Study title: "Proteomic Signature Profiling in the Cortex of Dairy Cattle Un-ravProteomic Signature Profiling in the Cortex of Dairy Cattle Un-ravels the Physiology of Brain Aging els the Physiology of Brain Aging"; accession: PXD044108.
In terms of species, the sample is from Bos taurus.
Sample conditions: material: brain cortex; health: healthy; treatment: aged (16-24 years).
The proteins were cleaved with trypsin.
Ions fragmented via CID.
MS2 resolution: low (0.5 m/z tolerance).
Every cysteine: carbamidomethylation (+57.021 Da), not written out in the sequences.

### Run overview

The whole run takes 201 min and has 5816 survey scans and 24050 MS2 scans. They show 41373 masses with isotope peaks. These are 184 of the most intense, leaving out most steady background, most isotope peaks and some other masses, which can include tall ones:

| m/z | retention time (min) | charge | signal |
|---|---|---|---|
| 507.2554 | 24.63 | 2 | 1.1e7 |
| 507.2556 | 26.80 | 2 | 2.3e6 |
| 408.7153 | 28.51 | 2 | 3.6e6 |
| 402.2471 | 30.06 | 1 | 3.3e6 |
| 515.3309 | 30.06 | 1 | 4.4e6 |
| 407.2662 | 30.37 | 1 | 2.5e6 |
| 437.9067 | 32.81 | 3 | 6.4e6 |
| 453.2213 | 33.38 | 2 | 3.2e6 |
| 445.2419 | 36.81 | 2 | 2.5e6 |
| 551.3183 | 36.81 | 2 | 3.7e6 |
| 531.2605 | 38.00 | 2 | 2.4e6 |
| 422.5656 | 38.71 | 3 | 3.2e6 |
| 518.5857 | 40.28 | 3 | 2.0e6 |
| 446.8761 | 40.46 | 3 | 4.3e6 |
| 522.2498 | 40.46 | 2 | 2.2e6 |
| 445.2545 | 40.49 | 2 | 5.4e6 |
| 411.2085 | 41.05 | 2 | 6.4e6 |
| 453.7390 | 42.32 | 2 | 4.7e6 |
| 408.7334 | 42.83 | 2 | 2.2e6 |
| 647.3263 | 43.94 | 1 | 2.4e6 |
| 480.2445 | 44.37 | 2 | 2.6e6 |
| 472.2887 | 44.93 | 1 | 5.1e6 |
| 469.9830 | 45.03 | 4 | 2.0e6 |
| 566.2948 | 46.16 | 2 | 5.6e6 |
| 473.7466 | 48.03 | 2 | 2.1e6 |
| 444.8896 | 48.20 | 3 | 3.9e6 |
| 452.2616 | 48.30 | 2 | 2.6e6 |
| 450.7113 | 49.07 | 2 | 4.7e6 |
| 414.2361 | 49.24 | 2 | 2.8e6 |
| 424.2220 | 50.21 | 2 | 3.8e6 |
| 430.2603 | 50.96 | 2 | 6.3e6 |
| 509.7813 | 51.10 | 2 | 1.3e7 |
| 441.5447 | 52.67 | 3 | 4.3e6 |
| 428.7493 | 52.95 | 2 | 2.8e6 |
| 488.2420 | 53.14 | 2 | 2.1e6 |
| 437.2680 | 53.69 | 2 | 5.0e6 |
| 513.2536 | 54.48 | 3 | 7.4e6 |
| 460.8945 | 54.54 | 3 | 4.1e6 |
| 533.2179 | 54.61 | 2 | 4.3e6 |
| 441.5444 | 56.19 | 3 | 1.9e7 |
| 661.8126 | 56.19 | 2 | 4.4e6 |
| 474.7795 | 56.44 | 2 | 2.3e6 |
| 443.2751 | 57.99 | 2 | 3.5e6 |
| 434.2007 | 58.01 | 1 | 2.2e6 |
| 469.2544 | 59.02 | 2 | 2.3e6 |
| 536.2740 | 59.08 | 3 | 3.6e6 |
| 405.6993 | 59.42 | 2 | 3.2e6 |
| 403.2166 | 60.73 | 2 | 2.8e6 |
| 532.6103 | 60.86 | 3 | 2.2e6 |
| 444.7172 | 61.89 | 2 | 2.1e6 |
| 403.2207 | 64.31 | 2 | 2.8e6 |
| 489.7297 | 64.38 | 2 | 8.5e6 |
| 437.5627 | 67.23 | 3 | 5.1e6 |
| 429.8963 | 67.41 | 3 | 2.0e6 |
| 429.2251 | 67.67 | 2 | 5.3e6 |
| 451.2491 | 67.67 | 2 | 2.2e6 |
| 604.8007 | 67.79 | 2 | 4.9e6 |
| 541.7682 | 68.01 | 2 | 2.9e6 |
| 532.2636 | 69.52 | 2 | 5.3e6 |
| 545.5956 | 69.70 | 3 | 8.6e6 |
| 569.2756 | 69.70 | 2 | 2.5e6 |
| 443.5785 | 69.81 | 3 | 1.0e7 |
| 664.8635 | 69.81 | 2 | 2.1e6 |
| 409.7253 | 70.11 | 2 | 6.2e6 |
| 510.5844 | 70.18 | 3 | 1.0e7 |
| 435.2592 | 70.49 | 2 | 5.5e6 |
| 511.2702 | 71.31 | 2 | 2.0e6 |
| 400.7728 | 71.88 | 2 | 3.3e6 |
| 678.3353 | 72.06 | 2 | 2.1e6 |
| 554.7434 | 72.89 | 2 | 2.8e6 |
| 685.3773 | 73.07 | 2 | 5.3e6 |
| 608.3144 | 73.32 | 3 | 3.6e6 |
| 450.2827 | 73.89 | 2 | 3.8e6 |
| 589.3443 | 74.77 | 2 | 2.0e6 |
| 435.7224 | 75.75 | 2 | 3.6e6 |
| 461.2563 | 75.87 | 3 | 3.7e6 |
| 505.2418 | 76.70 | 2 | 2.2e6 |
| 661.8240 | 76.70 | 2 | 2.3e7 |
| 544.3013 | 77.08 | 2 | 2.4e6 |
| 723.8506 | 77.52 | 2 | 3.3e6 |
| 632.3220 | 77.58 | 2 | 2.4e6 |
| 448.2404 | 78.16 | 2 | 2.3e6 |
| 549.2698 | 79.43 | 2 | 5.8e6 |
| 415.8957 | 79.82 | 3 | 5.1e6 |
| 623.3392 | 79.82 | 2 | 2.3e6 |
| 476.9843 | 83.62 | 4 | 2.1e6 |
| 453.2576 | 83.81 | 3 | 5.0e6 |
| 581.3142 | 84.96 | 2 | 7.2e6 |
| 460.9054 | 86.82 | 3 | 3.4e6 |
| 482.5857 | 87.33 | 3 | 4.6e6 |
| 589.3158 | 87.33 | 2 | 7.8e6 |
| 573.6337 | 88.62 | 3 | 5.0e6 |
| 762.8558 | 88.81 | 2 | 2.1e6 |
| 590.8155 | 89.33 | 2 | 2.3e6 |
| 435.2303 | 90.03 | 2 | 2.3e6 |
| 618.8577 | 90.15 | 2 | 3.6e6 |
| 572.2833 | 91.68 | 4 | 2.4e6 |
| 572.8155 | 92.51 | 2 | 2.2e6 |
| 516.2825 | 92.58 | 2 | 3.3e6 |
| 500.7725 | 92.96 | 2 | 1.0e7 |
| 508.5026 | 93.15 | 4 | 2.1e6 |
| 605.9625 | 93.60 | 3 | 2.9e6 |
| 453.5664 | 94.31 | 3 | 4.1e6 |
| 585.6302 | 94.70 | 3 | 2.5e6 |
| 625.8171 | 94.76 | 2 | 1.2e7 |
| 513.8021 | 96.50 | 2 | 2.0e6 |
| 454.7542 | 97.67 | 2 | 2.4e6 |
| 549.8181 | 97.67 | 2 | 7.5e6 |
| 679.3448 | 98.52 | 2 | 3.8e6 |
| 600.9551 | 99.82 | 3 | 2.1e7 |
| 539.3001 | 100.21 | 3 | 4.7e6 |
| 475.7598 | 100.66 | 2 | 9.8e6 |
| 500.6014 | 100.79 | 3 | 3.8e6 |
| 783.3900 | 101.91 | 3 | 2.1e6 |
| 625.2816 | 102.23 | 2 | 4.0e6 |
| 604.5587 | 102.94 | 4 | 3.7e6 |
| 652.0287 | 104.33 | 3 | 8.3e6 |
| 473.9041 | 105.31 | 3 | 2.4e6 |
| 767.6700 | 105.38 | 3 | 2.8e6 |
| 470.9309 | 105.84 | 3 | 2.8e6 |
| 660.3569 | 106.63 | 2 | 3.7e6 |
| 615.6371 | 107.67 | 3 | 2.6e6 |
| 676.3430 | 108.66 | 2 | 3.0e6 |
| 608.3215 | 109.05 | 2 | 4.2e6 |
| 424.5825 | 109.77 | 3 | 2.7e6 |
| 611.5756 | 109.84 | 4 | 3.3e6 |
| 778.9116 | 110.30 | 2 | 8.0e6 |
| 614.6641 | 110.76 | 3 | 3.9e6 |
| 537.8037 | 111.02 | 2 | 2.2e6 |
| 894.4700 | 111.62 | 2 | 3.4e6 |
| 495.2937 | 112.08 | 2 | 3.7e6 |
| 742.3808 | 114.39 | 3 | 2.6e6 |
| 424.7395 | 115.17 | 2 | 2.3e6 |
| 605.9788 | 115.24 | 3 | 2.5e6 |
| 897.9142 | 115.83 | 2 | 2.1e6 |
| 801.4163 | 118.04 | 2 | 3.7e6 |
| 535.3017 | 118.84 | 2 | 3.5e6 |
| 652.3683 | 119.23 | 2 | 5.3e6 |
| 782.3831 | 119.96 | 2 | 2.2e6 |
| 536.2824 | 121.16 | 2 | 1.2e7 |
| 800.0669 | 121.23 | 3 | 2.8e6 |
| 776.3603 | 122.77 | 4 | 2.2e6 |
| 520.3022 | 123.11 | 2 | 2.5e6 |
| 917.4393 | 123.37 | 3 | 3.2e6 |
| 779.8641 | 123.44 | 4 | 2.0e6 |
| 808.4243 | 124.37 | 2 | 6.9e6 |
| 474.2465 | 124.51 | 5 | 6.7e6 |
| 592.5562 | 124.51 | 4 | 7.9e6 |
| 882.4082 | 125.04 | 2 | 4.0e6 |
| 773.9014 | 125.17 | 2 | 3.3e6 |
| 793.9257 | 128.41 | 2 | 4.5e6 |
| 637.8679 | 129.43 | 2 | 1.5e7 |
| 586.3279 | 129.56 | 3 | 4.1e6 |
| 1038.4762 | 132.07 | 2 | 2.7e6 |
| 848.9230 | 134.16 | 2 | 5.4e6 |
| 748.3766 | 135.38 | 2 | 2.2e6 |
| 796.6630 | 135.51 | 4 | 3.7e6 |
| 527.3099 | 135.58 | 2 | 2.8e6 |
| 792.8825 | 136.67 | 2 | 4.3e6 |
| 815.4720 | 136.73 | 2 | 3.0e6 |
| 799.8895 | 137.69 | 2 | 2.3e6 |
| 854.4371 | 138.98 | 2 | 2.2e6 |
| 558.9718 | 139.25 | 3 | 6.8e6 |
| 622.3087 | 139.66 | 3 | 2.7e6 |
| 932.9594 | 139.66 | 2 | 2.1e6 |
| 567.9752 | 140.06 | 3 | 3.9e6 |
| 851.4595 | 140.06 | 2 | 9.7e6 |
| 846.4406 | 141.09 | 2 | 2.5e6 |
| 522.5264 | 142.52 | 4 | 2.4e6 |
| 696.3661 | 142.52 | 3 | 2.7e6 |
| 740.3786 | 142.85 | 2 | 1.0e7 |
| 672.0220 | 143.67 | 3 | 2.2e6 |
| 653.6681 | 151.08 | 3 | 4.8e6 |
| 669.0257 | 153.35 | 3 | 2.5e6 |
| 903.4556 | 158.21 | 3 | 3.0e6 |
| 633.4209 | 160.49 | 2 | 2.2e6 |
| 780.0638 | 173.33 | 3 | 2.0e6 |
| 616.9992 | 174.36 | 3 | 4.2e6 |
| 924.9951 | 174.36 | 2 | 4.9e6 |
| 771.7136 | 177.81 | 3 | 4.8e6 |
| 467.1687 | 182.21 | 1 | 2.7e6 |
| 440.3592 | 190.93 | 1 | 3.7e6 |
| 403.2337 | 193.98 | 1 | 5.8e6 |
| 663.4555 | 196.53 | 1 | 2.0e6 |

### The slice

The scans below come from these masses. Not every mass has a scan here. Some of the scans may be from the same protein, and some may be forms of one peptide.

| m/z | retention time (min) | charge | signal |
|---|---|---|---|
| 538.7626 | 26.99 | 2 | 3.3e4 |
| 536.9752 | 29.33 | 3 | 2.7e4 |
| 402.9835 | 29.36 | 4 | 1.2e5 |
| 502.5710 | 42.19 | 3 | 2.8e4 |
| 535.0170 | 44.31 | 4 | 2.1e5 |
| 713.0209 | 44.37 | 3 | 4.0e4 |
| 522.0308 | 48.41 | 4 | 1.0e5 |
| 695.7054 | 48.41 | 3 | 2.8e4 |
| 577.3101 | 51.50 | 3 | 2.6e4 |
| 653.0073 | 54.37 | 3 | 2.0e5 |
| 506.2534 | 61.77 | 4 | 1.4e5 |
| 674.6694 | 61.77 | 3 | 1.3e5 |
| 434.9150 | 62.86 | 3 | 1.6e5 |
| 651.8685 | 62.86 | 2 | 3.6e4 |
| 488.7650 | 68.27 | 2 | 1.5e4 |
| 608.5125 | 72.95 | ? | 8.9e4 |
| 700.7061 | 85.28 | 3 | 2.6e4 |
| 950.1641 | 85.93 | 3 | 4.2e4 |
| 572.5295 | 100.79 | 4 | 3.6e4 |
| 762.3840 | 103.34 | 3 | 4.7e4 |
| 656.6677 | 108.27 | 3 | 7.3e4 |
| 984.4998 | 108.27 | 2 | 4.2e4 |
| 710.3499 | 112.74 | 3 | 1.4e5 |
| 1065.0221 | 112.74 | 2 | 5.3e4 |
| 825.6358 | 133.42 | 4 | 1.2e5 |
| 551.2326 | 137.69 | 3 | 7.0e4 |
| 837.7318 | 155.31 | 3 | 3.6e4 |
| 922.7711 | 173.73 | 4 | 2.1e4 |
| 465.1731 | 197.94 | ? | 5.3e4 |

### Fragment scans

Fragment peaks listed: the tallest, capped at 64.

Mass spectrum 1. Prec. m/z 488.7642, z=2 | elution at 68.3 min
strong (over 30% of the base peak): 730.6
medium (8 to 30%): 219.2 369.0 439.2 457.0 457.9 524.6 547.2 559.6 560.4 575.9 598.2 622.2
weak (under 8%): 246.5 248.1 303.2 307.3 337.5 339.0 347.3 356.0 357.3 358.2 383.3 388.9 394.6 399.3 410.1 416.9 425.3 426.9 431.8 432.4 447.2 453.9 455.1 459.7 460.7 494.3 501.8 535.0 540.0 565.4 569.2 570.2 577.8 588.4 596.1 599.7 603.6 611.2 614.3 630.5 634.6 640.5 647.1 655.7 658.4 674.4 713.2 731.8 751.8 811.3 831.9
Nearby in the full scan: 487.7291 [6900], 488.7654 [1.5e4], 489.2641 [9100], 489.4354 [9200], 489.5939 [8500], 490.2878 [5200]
Annotated peaks:
a2: 219.2
y2: 303.2
b4-H2O: 399.3
y3: 432.4
y4: 560.4
b6: 674.4
y6: 730.6
y6 isotope: 731.8
Candidate peptides:
#1 FVGLQERQ - high, 95%
Protein: Epoxide hydrolase 1 (EPHX1, A0A3Q1M9R4)

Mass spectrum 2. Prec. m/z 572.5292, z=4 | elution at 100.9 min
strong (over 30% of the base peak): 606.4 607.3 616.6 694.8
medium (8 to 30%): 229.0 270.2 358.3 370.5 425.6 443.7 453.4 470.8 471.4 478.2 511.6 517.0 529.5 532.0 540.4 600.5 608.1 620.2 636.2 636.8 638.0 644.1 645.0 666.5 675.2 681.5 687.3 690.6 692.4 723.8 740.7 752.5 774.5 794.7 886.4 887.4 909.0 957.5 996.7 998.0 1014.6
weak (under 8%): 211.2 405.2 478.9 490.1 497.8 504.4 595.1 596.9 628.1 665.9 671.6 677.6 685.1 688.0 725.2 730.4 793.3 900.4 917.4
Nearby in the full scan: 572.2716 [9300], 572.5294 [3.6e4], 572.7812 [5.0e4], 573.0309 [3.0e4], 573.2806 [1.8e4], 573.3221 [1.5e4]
Annotated peaks:
b2-H2O: 211.2
b2: 229.0
b3: 358.3
b4: 471.4
y13^3+: 517.0
y16^3+: 606.4
y10^2+: 616.6
y11^2+: 665.9
y18^3+ or y6-H2O: 687.3
y12^2+: 694.8
b13^2+: 723.8
y13^2+: 774.5
b8: 900.4
y16^2+: 909.0
b9 or b17^2+: 957.5
Candidate peptides:
#1 VEELPGDCGVEFIHDESVKK - high, 90%
Protein: F-box only protein 2 (FBXO2, Q17QK6)

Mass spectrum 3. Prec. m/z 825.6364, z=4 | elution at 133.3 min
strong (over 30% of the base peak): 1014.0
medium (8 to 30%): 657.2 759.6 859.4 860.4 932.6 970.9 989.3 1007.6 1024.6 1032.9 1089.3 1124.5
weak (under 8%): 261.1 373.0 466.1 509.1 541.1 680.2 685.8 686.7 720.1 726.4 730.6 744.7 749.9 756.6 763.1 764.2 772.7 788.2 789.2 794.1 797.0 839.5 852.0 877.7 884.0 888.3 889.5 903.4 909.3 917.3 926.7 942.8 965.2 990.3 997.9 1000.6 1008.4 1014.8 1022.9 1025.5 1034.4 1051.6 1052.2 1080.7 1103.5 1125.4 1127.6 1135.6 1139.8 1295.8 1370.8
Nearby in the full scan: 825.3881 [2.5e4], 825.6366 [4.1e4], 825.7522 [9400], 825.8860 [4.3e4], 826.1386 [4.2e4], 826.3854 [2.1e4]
Annotated peaks:
b2: 261.1
y12^2+: 657.2
y13^2+: 730.6
y20^3+: 759.6
y25^3+: 932.6
y26^3+: 970.9
y27-H2O^3+: 1007.6
b10: 1135.6
Candidate peptides:
#1 FLEDSDDAELNKFVTDFPGSETYHPPEAK via the M+1 peak - high, 90%
#2 FLEDSDDAELN[Deamidated]KFVTDFPGSETYHPPEAK - very low, 10%
Protein: Septin 4 (SEPT4, A1L524)

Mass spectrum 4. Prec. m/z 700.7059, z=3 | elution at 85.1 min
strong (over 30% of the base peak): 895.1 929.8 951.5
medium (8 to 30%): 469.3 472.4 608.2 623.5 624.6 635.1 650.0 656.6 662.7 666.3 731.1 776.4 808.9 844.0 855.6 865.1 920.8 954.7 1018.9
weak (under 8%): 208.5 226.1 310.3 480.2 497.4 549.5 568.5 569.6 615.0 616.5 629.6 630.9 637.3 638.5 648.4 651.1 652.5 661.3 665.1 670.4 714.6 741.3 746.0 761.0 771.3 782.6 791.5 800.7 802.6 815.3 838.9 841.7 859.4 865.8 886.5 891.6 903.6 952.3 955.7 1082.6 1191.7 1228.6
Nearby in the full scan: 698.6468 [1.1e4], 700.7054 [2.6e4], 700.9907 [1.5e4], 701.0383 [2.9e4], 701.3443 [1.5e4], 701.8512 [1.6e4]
Annotated peaks:
y4: 469.3
y5: 568.5
y10^2+: 623.5
b10^2+: 638.5
y13^2+: 808.9
b7: 855.6
b14^2+ or y14^2+: 865.1
y15^2+: 929.8
y8: 954.7
y8 isotope: 955.7
y9: 1082.6
Candidate peptides:
#1 NKELEQLYQEQEVPKPK - very high, 99%
Protein: Pyridoxine-5'-phosphate oxidase (PNPO, Q5E9K3)

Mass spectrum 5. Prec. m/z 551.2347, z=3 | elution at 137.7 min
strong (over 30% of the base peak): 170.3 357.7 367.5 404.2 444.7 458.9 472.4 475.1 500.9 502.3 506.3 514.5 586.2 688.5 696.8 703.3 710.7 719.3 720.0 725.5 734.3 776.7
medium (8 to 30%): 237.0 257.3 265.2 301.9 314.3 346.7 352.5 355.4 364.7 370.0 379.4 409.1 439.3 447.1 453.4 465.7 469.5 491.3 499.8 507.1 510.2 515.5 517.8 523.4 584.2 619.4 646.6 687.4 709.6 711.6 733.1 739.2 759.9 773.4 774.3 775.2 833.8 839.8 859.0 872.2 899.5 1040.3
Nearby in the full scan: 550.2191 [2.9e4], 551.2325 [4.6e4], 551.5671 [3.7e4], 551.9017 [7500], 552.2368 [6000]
Annotated peaks: -
Candidate peptides: not identified

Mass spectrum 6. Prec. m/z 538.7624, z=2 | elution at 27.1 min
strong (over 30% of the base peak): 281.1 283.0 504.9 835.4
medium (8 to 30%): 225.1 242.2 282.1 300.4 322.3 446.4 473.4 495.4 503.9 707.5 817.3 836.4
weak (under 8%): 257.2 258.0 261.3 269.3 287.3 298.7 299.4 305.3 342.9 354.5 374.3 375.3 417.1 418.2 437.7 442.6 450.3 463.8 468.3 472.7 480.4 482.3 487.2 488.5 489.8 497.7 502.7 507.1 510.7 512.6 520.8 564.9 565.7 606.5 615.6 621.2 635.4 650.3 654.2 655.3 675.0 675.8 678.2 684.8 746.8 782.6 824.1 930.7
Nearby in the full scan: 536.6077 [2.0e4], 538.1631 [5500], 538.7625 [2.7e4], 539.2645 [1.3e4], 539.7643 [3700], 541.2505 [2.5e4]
Annotated peaks:
b2-NH3: 225.1
b2: 242.2
y2: 261.3
b3-H2O: 281.1
b3: 299.4
y3: 375.3
y4: 446.4
y9-H2O^2+: 473.4
y5: 606.5
y6: 707.5
y8-H2O: 817.3
y8: 835.4
y8 isotope: 836.4
Candidate peptides:
#1 LQGATCANNK - very high, 99%
Protein: Cytoplasmic dynein 1 heavy chain 1 (DYNC1H1, E1BDX8)

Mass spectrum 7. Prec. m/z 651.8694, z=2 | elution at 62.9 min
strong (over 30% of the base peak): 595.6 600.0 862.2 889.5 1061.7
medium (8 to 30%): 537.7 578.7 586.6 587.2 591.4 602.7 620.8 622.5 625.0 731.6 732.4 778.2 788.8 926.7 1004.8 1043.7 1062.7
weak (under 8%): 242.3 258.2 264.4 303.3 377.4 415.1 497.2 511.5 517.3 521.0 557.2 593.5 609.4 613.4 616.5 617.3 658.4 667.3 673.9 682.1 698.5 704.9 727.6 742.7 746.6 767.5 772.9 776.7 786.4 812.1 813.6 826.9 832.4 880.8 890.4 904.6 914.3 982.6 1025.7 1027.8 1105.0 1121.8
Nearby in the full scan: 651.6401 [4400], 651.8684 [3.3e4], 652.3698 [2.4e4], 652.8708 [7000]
Annotated peaks:
b2: 242.3
y2-H2O: 258.2
y3: 377.4
y12-H2O^2+: 586.6
y12^2+: 595.6
y7: 731.6
b8: 742.7
b9: 813.6
y9: 889.5
y9 isotope: 890.4
b10: 926.7
y10: 1004.8
b11: 1027.8
y11-H2O: 1043.7
y11: 1061.7
y11 isotope: 1062.7
Candidate peptides:
#1 LKGDGTVAAITEK - very high, 99%
Protein: Transporter (SLC6A11, E1BPI1)

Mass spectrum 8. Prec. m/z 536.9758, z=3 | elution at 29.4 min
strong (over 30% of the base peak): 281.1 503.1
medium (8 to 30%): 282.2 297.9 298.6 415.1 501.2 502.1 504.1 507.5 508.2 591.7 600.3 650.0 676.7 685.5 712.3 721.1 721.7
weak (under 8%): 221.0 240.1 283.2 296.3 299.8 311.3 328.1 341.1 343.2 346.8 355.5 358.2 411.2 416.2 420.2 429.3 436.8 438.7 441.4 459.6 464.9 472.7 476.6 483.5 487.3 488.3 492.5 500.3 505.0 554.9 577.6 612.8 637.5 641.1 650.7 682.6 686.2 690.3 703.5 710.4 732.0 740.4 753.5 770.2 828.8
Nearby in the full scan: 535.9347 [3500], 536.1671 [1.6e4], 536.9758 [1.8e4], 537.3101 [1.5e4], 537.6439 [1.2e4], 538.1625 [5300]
Annotated peaks:
b3: 240.1
b4: 311.3
y8^2+: 415.1
y4: 429.3
y12^2+: 600.3
y13^2+: 650.0
y14^2+: 685.5
b8: 710.4
y15^2+: 721.1
Candidate peptides:
#1 APAAVDGKAPSSKPGKK - very high, 99%
Protein: Cell cycle exit and neuronal differentiation 1 (CEND1, Q08DC9)

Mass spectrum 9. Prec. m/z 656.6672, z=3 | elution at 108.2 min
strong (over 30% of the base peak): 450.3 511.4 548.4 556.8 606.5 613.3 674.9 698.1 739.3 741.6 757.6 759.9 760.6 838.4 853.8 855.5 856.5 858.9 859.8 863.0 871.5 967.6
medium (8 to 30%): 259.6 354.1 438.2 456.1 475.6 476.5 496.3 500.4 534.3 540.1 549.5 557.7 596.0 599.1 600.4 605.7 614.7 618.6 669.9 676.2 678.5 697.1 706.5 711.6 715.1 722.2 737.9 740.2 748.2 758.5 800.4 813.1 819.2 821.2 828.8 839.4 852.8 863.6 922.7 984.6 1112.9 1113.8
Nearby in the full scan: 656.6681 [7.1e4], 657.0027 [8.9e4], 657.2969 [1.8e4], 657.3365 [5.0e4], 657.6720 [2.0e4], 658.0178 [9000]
Annotated peaks:
y3: 450.3
y8^2+: 556.8
y9^2+: 606.5
y4: 613.3
b11^2+: 614.7
b12^2+: 678.5
y11^2+: 706.5
y5: 741.6
b7: 757.6
b7 isotope: 758.5
b13^2+: 759.9
y6: 855.5
b8: 856.5
y14^2+: 871.5
y7 or b9: 984.6
Candidate peptides:
#1 ILSNESLVQENQYFQR - very high, 99%
Protein: Protein-arginine deiminase (PADI2, A0ABI0NS39)

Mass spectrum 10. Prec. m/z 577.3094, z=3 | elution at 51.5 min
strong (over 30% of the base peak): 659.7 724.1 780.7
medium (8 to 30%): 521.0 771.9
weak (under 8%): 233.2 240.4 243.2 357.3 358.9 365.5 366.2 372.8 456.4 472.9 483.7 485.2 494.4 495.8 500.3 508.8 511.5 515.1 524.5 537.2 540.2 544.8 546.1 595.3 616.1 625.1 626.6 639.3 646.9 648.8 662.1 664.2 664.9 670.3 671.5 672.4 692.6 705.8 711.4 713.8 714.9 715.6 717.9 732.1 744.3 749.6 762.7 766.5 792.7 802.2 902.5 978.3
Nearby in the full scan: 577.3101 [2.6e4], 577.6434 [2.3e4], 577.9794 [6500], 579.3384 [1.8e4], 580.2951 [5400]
Annotated peaks:
b10-H2O^2+ or y13^3+: 521.0
y10^2+: 616.1
y11^2+: 659.7
y12^2+: 724.1
y13-NH3^2+ or y13-H2O^2+: 771.9
y13^2+: 780.7
Candidate peptides:
#1 AVLESDEEQGQKLRK - very high, 99%
Protein: Secernin-1 (SCRN1, P83939)

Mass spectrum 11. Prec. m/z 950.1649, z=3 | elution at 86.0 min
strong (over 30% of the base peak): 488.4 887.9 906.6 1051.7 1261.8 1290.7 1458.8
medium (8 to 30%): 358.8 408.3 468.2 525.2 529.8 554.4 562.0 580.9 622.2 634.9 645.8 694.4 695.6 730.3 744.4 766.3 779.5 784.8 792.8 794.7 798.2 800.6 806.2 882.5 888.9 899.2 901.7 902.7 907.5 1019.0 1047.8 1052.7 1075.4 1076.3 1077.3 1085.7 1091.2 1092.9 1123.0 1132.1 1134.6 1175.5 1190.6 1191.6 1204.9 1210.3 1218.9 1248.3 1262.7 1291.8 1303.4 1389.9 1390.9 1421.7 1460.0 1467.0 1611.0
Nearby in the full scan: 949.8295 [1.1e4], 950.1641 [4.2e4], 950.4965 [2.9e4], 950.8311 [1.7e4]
Annotated peaks:
b5: 468.2
y17^3+: 529.8
y6: 554.4
y14^2+: 645.8
y16^2+: 730.3
y8: 766.3
b15^2+: 779.5
y27^3+: 887.9
y11: 1051.7
y11 isotope: 1052.7
y23^2+: 1134.6
y24^2+: 1190.6
b25^2+: 1218.9
b12: 1261.8
b12 isotope: 1262.7
y14: 1290.7
y14 isotope: 1291.8
b13: 1389.9
b13 isotope: 1390.9
y16: 1458.8
Candidate peptides:
#1 ADPALLN[Deamidated]NHSNLKPAPAAPSTPDAAPAPK via the M+1 peak - low, 40%
#2 ADPALLNN[Deamidated]HSNLKPAPAAPSTPDAAPAPK via the M+1 peak - low, 40%
#3 ADPALLNNHSN[Deamidated]LKPAPAAPSTPDAAPAPK via the M+1 peak - very low, 5%
Protein: Cell cycle exit and neuronal differentiation 1 (CEND1, Q08DC9)

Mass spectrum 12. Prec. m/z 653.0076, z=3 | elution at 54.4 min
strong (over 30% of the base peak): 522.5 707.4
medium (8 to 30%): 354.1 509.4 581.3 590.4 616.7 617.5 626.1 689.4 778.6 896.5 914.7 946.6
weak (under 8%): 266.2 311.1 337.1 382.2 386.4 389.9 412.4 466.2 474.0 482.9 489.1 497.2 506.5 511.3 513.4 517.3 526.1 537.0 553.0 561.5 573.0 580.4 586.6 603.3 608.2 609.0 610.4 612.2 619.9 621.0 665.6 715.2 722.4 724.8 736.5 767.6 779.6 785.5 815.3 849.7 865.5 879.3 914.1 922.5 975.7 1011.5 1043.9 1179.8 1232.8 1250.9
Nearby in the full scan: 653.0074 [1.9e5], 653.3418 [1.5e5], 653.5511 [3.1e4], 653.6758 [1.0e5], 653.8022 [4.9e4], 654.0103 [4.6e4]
Annotated peaks:
y7^2+: 354.1
y4: 412.4
y10^2+: 474.0
b9^2+: 506.5
y5: 509.4
y11^2+: 522.5
b11-H2O^2+: 581.3
b11^2+: 590.4
b12^2+: 626.1
y7-H2O: 689.4
y7: 707.4
y14^2+: 715.2
y8: 778.6
b7: 785.5
y16^2+: 815.3
y9: 849.7
y17^2+: 879.3
b8-H2O: 896.5
y18^2+: 914.7
y10: 946.6
b9: 1011.5
b11: 1179.8
b12: 1250.9
Candidate peptides:
#1 EAQAEKQEPPAAPTPPPAK - very high, 99%
Protein: Cell cycle exit and neuronal differentiation 1 (CEND1, Q08DC9)

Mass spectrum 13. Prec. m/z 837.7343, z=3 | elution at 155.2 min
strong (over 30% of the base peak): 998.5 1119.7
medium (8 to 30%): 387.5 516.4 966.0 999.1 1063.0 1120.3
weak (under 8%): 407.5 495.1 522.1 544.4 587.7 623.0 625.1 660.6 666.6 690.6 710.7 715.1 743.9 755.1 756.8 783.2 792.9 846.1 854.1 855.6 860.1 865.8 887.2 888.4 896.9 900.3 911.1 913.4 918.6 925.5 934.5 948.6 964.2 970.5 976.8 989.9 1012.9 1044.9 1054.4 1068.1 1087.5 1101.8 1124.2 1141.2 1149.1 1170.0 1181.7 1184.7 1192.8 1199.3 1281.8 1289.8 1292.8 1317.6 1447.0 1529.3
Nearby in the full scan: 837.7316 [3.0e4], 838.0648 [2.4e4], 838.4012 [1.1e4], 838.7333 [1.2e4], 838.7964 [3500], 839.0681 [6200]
Annotated peaks:
b3: 387.5
b4: 516.4
y8: 948.6
y17^2+: 998.5
y18^2+: 1063.0
y19^2+: 1119.7
b11: 1317.6
Candidate peptides:
#1 CLLEPLGLCCTFVDDISAYHK - high, 90%
Protein: Protein-arginine deiminase (PADI2, A0ABI0NS39)

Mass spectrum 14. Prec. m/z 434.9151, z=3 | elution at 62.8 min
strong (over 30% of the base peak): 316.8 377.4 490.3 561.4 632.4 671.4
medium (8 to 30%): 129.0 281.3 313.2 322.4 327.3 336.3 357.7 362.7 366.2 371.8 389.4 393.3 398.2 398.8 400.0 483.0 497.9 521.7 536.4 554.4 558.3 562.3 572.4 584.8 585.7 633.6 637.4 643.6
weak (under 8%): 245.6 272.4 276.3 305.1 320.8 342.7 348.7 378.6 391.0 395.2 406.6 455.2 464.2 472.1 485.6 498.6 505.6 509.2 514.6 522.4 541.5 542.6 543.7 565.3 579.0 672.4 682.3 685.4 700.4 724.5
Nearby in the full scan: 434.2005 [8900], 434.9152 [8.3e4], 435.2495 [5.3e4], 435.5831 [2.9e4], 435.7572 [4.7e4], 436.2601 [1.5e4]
Annotated peaks:
y2: 276.3
y5^2+ or b3-H2O: 281.3
y6^2+: 316.8
b7-H2O^2+: 327.3
b7^2+: 336.3
y7^2+: 366.2
b8^2+: 371.8
y3: 377.4
y4: 490.3
y5: 561.4
y5 isotope: 562.3
b6: 572.4
b12^2+: 579.0
y6: 632.4
y6 isotope: 633.6
b7: 671.4
b7 isotope: 672.4
Candidate peptides:
#1 LKGDGTVAAITEK - very high, 99%
Protein: Transporter (SLC6A11, E1BPI1)

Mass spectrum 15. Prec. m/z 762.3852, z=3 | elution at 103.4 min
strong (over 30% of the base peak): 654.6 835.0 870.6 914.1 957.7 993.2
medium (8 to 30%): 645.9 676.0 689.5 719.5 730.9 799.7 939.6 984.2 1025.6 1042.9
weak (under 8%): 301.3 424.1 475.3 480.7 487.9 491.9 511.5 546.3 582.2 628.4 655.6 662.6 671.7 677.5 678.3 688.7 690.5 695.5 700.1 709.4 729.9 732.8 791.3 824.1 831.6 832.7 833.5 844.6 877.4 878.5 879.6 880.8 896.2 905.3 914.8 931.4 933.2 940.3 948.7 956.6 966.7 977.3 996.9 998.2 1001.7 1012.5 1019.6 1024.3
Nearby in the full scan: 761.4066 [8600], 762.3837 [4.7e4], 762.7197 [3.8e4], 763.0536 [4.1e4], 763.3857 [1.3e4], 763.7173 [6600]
Annotated peaks:
b3: 301.3
b6: 546.3
y13^2+: 676.0
y21-H2O^3+: 689.5
y14^2+ or b16^2+: 719.5
y15^2+: 799.7
y16^2+: 835.0
y17^2+: 870.6
y18^2+: 914.1
y19^2+: 957.7
y20-H2O^2+: 984.2
y20^2+: 993.2
y21^2+: 1042.9
Candidate peptides:
#1 SNVASSAACSSASSLGLGLAYRR - very high, 99%
Protein: Alpha-internexin (INA, Q08DH7)

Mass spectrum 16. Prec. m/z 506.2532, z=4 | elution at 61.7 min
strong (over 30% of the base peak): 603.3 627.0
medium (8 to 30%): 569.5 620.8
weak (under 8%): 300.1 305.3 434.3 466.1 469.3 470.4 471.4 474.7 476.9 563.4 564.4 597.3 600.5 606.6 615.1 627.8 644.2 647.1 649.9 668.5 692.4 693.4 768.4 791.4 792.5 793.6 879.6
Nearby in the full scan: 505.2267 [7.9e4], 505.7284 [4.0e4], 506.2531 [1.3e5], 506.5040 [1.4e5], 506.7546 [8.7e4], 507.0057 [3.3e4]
Annotated peaks:
y4: 434.3
y5: 563.4
y15^3+: 569.5
y16^3+: 603.3
y17-H2O^3+: 620.8
y17^3+: 627.0
y6: 692.4
Candidate peptides:
#1 GSATGLSLKKEEEEEEASK - very high, 99%
Protein: Alpha-internexin (INA, Q08DH7)

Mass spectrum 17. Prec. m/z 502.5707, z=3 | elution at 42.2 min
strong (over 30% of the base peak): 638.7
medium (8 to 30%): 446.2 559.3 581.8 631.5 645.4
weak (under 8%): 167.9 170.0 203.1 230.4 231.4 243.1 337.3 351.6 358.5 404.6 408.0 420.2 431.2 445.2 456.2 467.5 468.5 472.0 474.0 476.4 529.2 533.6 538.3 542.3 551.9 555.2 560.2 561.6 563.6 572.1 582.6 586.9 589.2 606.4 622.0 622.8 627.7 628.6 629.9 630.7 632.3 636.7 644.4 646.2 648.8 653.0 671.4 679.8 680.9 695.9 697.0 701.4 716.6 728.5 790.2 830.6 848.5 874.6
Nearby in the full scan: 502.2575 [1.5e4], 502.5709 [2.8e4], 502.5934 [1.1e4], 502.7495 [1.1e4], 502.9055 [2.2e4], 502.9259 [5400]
Annotated peaks:
a2: 203.1
b8^2+: 446.2
y10^2+: 538.3
b5-H2O: 542.3
y11^2+: 581.8
b12^2+: 631.5
y12^2+: 638.7
Candidate peptides:
#1 TEISEDDTGDKAPK - very high, 98%
Protein: Receptor expression-enhancing protein 2 (REEP2, Q2KI30)

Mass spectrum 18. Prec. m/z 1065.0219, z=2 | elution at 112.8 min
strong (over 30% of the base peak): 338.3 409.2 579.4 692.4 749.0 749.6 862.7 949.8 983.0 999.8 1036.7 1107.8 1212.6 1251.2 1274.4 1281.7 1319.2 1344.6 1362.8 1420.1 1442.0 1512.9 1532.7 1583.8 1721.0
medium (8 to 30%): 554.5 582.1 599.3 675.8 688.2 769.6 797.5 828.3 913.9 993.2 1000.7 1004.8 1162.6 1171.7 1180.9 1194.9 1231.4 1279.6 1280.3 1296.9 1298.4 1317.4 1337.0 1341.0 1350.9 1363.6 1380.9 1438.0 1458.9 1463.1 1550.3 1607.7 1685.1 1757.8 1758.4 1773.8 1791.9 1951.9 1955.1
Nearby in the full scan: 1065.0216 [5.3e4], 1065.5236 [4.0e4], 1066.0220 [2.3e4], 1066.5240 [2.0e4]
Annotated peaks:
y2: 338.3
y3: 409.2
y11^2+: 554.5
y5: 579.4
b7-H2O: 599.3
b8: 688.2
y6: 692.4
y7: 749.6
y8: 862.7
y9: 949.8
y10: 1036.7
y11: 1107.8
b13-H2O: 1162.6
y12: 1194.9
y13: 1281.7
b15-H2O: 1362.8
b15-H2O isotope: 1363.6
b15: 1380.9
b16: 1438.0
y14: 1442.0
y15: 1512.9
y16: 1583.8
b18: 1607.7
b19: 1721.0
y18: 1757.8
b20-H2O: 1773.8
b20: 1791.9
b21: 1955.1
Candidate peptides:
#1 SNVASSAACSSASSLGLGLAYR - very high, 99%
Protein: Alpha-internexin (INA, Q08DH7)

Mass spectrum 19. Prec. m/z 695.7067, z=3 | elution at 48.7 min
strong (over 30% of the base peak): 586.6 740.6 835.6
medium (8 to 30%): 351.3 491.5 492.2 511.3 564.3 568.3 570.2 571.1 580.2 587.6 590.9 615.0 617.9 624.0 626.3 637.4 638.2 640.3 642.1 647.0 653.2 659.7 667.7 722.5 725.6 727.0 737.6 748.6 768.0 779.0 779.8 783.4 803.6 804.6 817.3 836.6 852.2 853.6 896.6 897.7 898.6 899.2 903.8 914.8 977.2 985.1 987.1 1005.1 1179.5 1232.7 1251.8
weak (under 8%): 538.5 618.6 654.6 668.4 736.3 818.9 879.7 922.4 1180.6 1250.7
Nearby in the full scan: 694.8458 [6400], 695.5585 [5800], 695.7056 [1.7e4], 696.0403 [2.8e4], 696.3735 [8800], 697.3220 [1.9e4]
Compared with scan 12, the neutral mass is about 128.10 Da heavier. The peaks in common include that scan's b11, b12 and b12^2+. Moved by the same mass, divided by the ion's charge: scan 12's y5 to 637.4 (y6 here), y7 to 835.6 (y8 here), y14^2+ to 779.0 (y15^2+ here).
Annotated peaks:
b5-H2O: 511.3
y12^2+ or y17^3+: 586.6
b12^2+: 626.3
y6: 637.4
y6 isotope: 638.2
b6-NH3: 640.3
y15^2+: 779.0
y8: 835.6
y8 isotope: 836.6
b11: 1179.5
b11 isotope: 1180.6
b12: 1250.7
Candidate peptides:
#1 EAQAEKQEPPAAPTPPPAKK - high, 90%
Protein: Cell cycle exit and neuronal differentiation 1 (CEND1, Q08DC9)

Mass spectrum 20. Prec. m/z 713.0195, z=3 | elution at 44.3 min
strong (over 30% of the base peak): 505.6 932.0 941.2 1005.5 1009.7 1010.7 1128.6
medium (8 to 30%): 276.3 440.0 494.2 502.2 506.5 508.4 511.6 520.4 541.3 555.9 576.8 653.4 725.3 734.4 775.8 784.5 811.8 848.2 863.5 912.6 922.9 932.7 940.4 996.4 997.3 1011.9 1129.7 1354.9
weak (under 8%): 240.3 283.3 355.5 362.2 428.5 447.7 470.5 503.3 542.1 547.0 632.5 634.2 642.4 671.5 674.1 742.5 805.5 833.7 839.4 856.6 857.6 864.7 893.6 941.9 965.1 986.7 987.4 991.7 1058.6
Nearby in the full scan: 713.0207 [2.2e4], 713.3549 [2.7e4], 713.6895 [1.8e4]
Annotated peaks:
b2-H2O: 240.3
y2: 276.3
y8^2+: 428.5
b10^2+: 494.2
y4: 502.2
y4 isotope: 503.3
y10^2+: 505.6
b11-H2O^2+: 520.4
b12-H2O^2+: 555.9
b7-H2O: 671.5
y15^2+: 725.3
y16^2+: 775.8
y7: 784.5
b9-H2O: 839.4
y9: 912.6
y20^2+: 940.4
y10-H2O: 991.7
b21^2+ or y21-H2O^2+: 996.4
y10: 1009.7
y10 isotope: 1010.7
b12: 1128.6
b12 isotope: 1129.7
Candidate peptides:
#1 KEGEGSTPAEAAPGAGPKPEEK - very high, 99%
Protein: Neuromodulin (GAP43, P06836)

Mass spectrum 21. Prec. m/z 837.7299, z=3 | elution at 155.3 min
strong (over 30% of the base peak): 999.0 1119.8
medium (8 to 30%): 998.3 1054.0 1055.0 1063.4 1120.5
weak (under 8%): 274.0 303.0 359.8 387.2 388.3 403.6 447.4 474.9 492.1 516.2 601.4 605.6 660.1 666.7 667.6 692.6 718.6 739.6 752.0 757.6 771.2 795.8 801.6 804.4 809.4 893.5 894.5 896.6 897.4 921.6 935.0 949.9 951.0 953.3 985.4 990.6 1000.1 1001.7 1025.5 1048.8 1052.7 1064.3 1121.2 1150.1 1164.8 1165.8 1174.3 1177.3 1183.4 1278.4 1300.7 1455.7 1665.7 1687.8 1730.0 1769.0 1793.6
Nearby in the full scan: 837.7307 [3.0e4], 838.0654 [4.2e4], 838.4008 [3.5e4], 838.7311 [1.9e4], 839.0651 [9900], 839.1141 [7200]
Same precursor as scan 13 and at about the same time. Recurring here: scan 13's b3, b4, y17^2+, y18^2+ and y19^2+.
Annotated peaks:
y6^2+: 359.8
b3: 387.2
b4: 516.2
y15^2+: 893.5
b8: 896.6
y17^2+: 998.3
y18-H2O^2+: 1054.0
y18^2+: 1063.4
y19^2+: 1119.8
b20^2+: 1183.4
y12: 1455.7
Candidate peptides:
#1 CLLEPLGLCCTFVDDISAYHK - very high, 99%
Protein: Protein-arginine deiminase (PADI2, A0ABI0NS39)

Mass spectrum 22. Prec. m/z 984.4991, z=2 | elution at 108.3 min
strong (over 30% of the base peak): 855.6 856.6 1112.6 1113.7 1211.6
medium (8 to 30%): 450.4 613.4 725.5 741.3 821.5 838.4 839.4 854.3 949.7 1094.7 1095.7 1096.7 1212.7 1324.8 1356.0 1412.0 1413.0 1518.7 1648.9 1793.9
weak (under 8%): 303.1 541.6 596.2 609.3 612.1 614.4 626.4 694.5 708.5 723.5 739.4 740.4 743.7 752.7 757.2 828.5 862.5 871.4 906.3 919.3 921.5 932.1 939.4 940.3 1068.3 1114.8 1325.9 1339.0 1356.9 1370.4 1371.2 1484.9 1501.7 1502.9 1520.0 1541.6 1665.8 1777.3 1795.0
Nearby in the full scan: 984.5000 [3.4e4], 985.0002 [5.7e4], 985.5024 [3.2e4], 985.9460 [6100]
The same neutral mass as scan 9, in a different charge state and at about the same time. Recurring here: that scan's y3, y4, y5, y6 and y14^2+.
Annotated peaks:
y2: 303.1
y3: 450.4
y4: 613.4
y4 isotope: 614.4
b6-H2O: 626.4
y5-H2O: 723.5
b7-H2O: 739.4
y5: 741.3
y6-NH3 or b8-H2O: 838.4
b8-NH3: 839.4
y6: 855.6
y14-H2O^2+: 862.5
y14^2+: 871.4
y8-H2O: 1094.7
b10-H2O: 1095.7
y8: 1112.6
y9: 1211.6
y9 isotope: 1212.7
y10: 1324.8
y10 isotope: 1325.9
b12: 1356.0
b12 isotope: 1356.9
y11: 1412.0
y11 isotope: 1413.0
b13-NH3: 1501.7
b13-NH3 isotope: 1502.9
b13: 1518.7
b14-NH3: 1648.9
b14: 1665.8
b15: 1793.9
b15 isotope: 1795.0
Candidate peptides:
#1 ILSNESLVQENQYFQR - very high, 99%
Protein: Protein-arginine deiminase (PADI2, A0ABI0NS39)

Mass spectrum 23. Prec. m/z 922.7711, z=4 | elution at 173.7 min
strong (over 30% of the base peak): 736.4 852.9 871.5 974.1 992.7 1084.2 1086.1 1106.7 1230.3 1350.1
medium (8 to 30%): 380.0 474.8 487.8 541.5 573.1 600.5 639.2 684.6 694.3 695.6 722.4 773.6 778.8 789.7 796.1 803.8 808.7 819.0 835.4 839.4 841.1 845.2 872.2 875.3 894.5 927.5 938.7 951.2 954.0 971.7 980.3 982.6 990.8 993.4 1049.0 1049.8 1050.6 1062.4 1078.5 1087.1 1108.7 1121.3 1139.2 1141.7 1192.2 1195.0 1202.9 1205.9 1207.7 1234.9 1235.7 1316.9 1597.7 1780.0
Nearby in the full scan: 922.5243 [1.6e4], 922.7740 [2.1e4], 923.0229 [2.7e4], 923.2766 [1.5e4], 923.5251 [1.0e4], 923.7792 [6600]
Annotated peaks:
y7^2+: 380.0
b8-H2O: 839.4
b15^2+: 852.9
y16^2+: 871.5
b17^2+: 974.1
y18^2+ or y9: 992.7
y19^2+: 1049.0
y20^2+: 1106.7
y11: 1202.9
y22^2+ or b22-H2O^2+: 1234.9
Candidate peptides:
#1 IAELEMGLLHLQQN[Deamidated]IEIPEISLPIHPIITNVAK - low, 60%
#2 IAELEMGLLHLQ[Deamidated]QNIEIPEISLPIHPIITNVAK - very low, 10%
#3 IAELEMGLLHLQQ[Deamidated]NIEIPEISLPIHPIITNVAK - very low, 5%
Protein: Cytoplasmic dynein 1 heavy chain 1 (DYNC1H1, E1BDX8), if the peptide is right

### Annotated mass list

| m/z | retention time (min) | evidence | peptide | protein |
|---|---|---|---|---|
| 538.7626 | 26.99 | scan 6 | LQGATCANNK | DYNC1H1 |
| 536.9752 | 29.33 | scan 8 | APAAVDGKAPSSKPGKK | CEND1 |
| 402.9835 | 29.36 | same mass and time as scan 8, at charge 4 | APAAVDGKAPSSKPGKK | CEND1 |
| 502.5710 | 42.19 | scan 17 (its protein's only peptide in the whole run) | TEISEDDTGDKAPK | REEP2 (rests on one peptide) |
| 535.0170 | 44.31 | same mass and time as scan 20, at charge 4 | KEGEGSTPAEAAPGAGPKPEEK | GAP43 |
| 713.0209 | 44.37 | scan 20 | KEGEGSTPAEAAPGAGPKPEEK | GAP43 |
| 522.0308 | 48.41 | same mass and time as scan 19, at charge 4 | EAQAEKQEPPAAPTPPPAKK | CEND1 |
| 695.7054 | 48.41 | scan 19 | EAQAEKQEPPAAPTPPPAKK | CEND1 |
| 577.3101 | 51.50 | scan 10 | AVLESDEEQGQKLRK | SCRN1 |
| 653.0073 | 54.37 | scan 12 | EAQAEKQEPPAAPTPPPAK | CEND1 |
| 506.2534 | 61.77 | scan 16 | GSATGLSLKKEEEEEEASK | INA |
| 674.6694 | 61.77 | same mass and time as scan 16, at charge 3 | GSATGLSLKKEEEEEEASK | INA |
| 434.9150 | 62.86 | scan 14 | LKGDGTVAAITEK | SLC6A11 |
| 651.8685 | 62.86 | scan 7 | LKGDGTVAAITEK | SLC6A11 |
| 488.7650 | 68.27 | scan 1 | FVGLQERQ | EPHX1 |
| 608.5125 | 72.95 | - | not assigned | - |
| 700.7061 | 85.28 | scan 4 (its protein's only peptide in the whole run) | NKELEQLYQEQEVPKPK | PNPO (rests on one peptide) |
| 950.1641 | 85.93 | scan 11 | ADPALLN[Deamidated]NHSNLKPAPAAPSTPDAAPAPK via the M+1 peak (uncertain) | CEND1 |
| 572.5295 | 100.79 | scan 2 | VEELPGDCGVEFIHDESVKK | FBXO2 |
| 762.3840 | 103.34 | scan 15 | SNVASSAACSSASSLGLGLAYRR | INA |
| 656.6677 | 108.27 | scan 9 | ILSNESLVQENQYFQR | PADI2 |
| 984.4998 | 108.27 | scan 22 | ILSNESLVQENQYFQR | PADI2 |
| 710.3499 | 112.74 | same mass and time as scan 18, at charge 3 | SNVASSAACSSASSLGLGLAYR | INA |
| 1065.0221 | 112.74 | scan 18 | SNVASSAACSSASSLGLGLAYR | INA |
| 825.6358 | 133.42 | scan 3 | FLEDSDDAELNKFVTDFPGSETYHPPEAK via the M+1 peak | SEPT4 |
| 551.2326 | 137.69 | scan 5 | not assigned | - |
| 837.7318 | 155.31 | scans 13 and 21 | CLLEPLGLCCTFVDDISAYHK | PADI2 |
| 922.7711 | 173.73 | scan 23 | IAELEMGLLHLQQN[Deamidated]IEIPEISLPIHPIITNVAK (uncertain) | DYNC1H1, if the peptide is right |
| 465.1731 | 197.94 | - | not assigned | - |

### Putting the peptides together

- Scans 8, 11, 12 and 19: 4 peptides of Cell cycle exit and neuronal differentiation 1 (CEND1, Q08DC9). These scans cover residues 23-59 and 64-92 of its 146 residues.
- Scans 9, 13, 21 and 22: 2 peptides of Protein-arginine deiminase (PADI2, A0ABI0NS39). These scans cover residues 553-568 and 642-662 of its 687 residues.
- Scans 15, 16 and 18: 3 peptides of Alpha-internexin (INA, Q08DH7). These scans cover residues 46-68 and 439-457 of its 499 residues.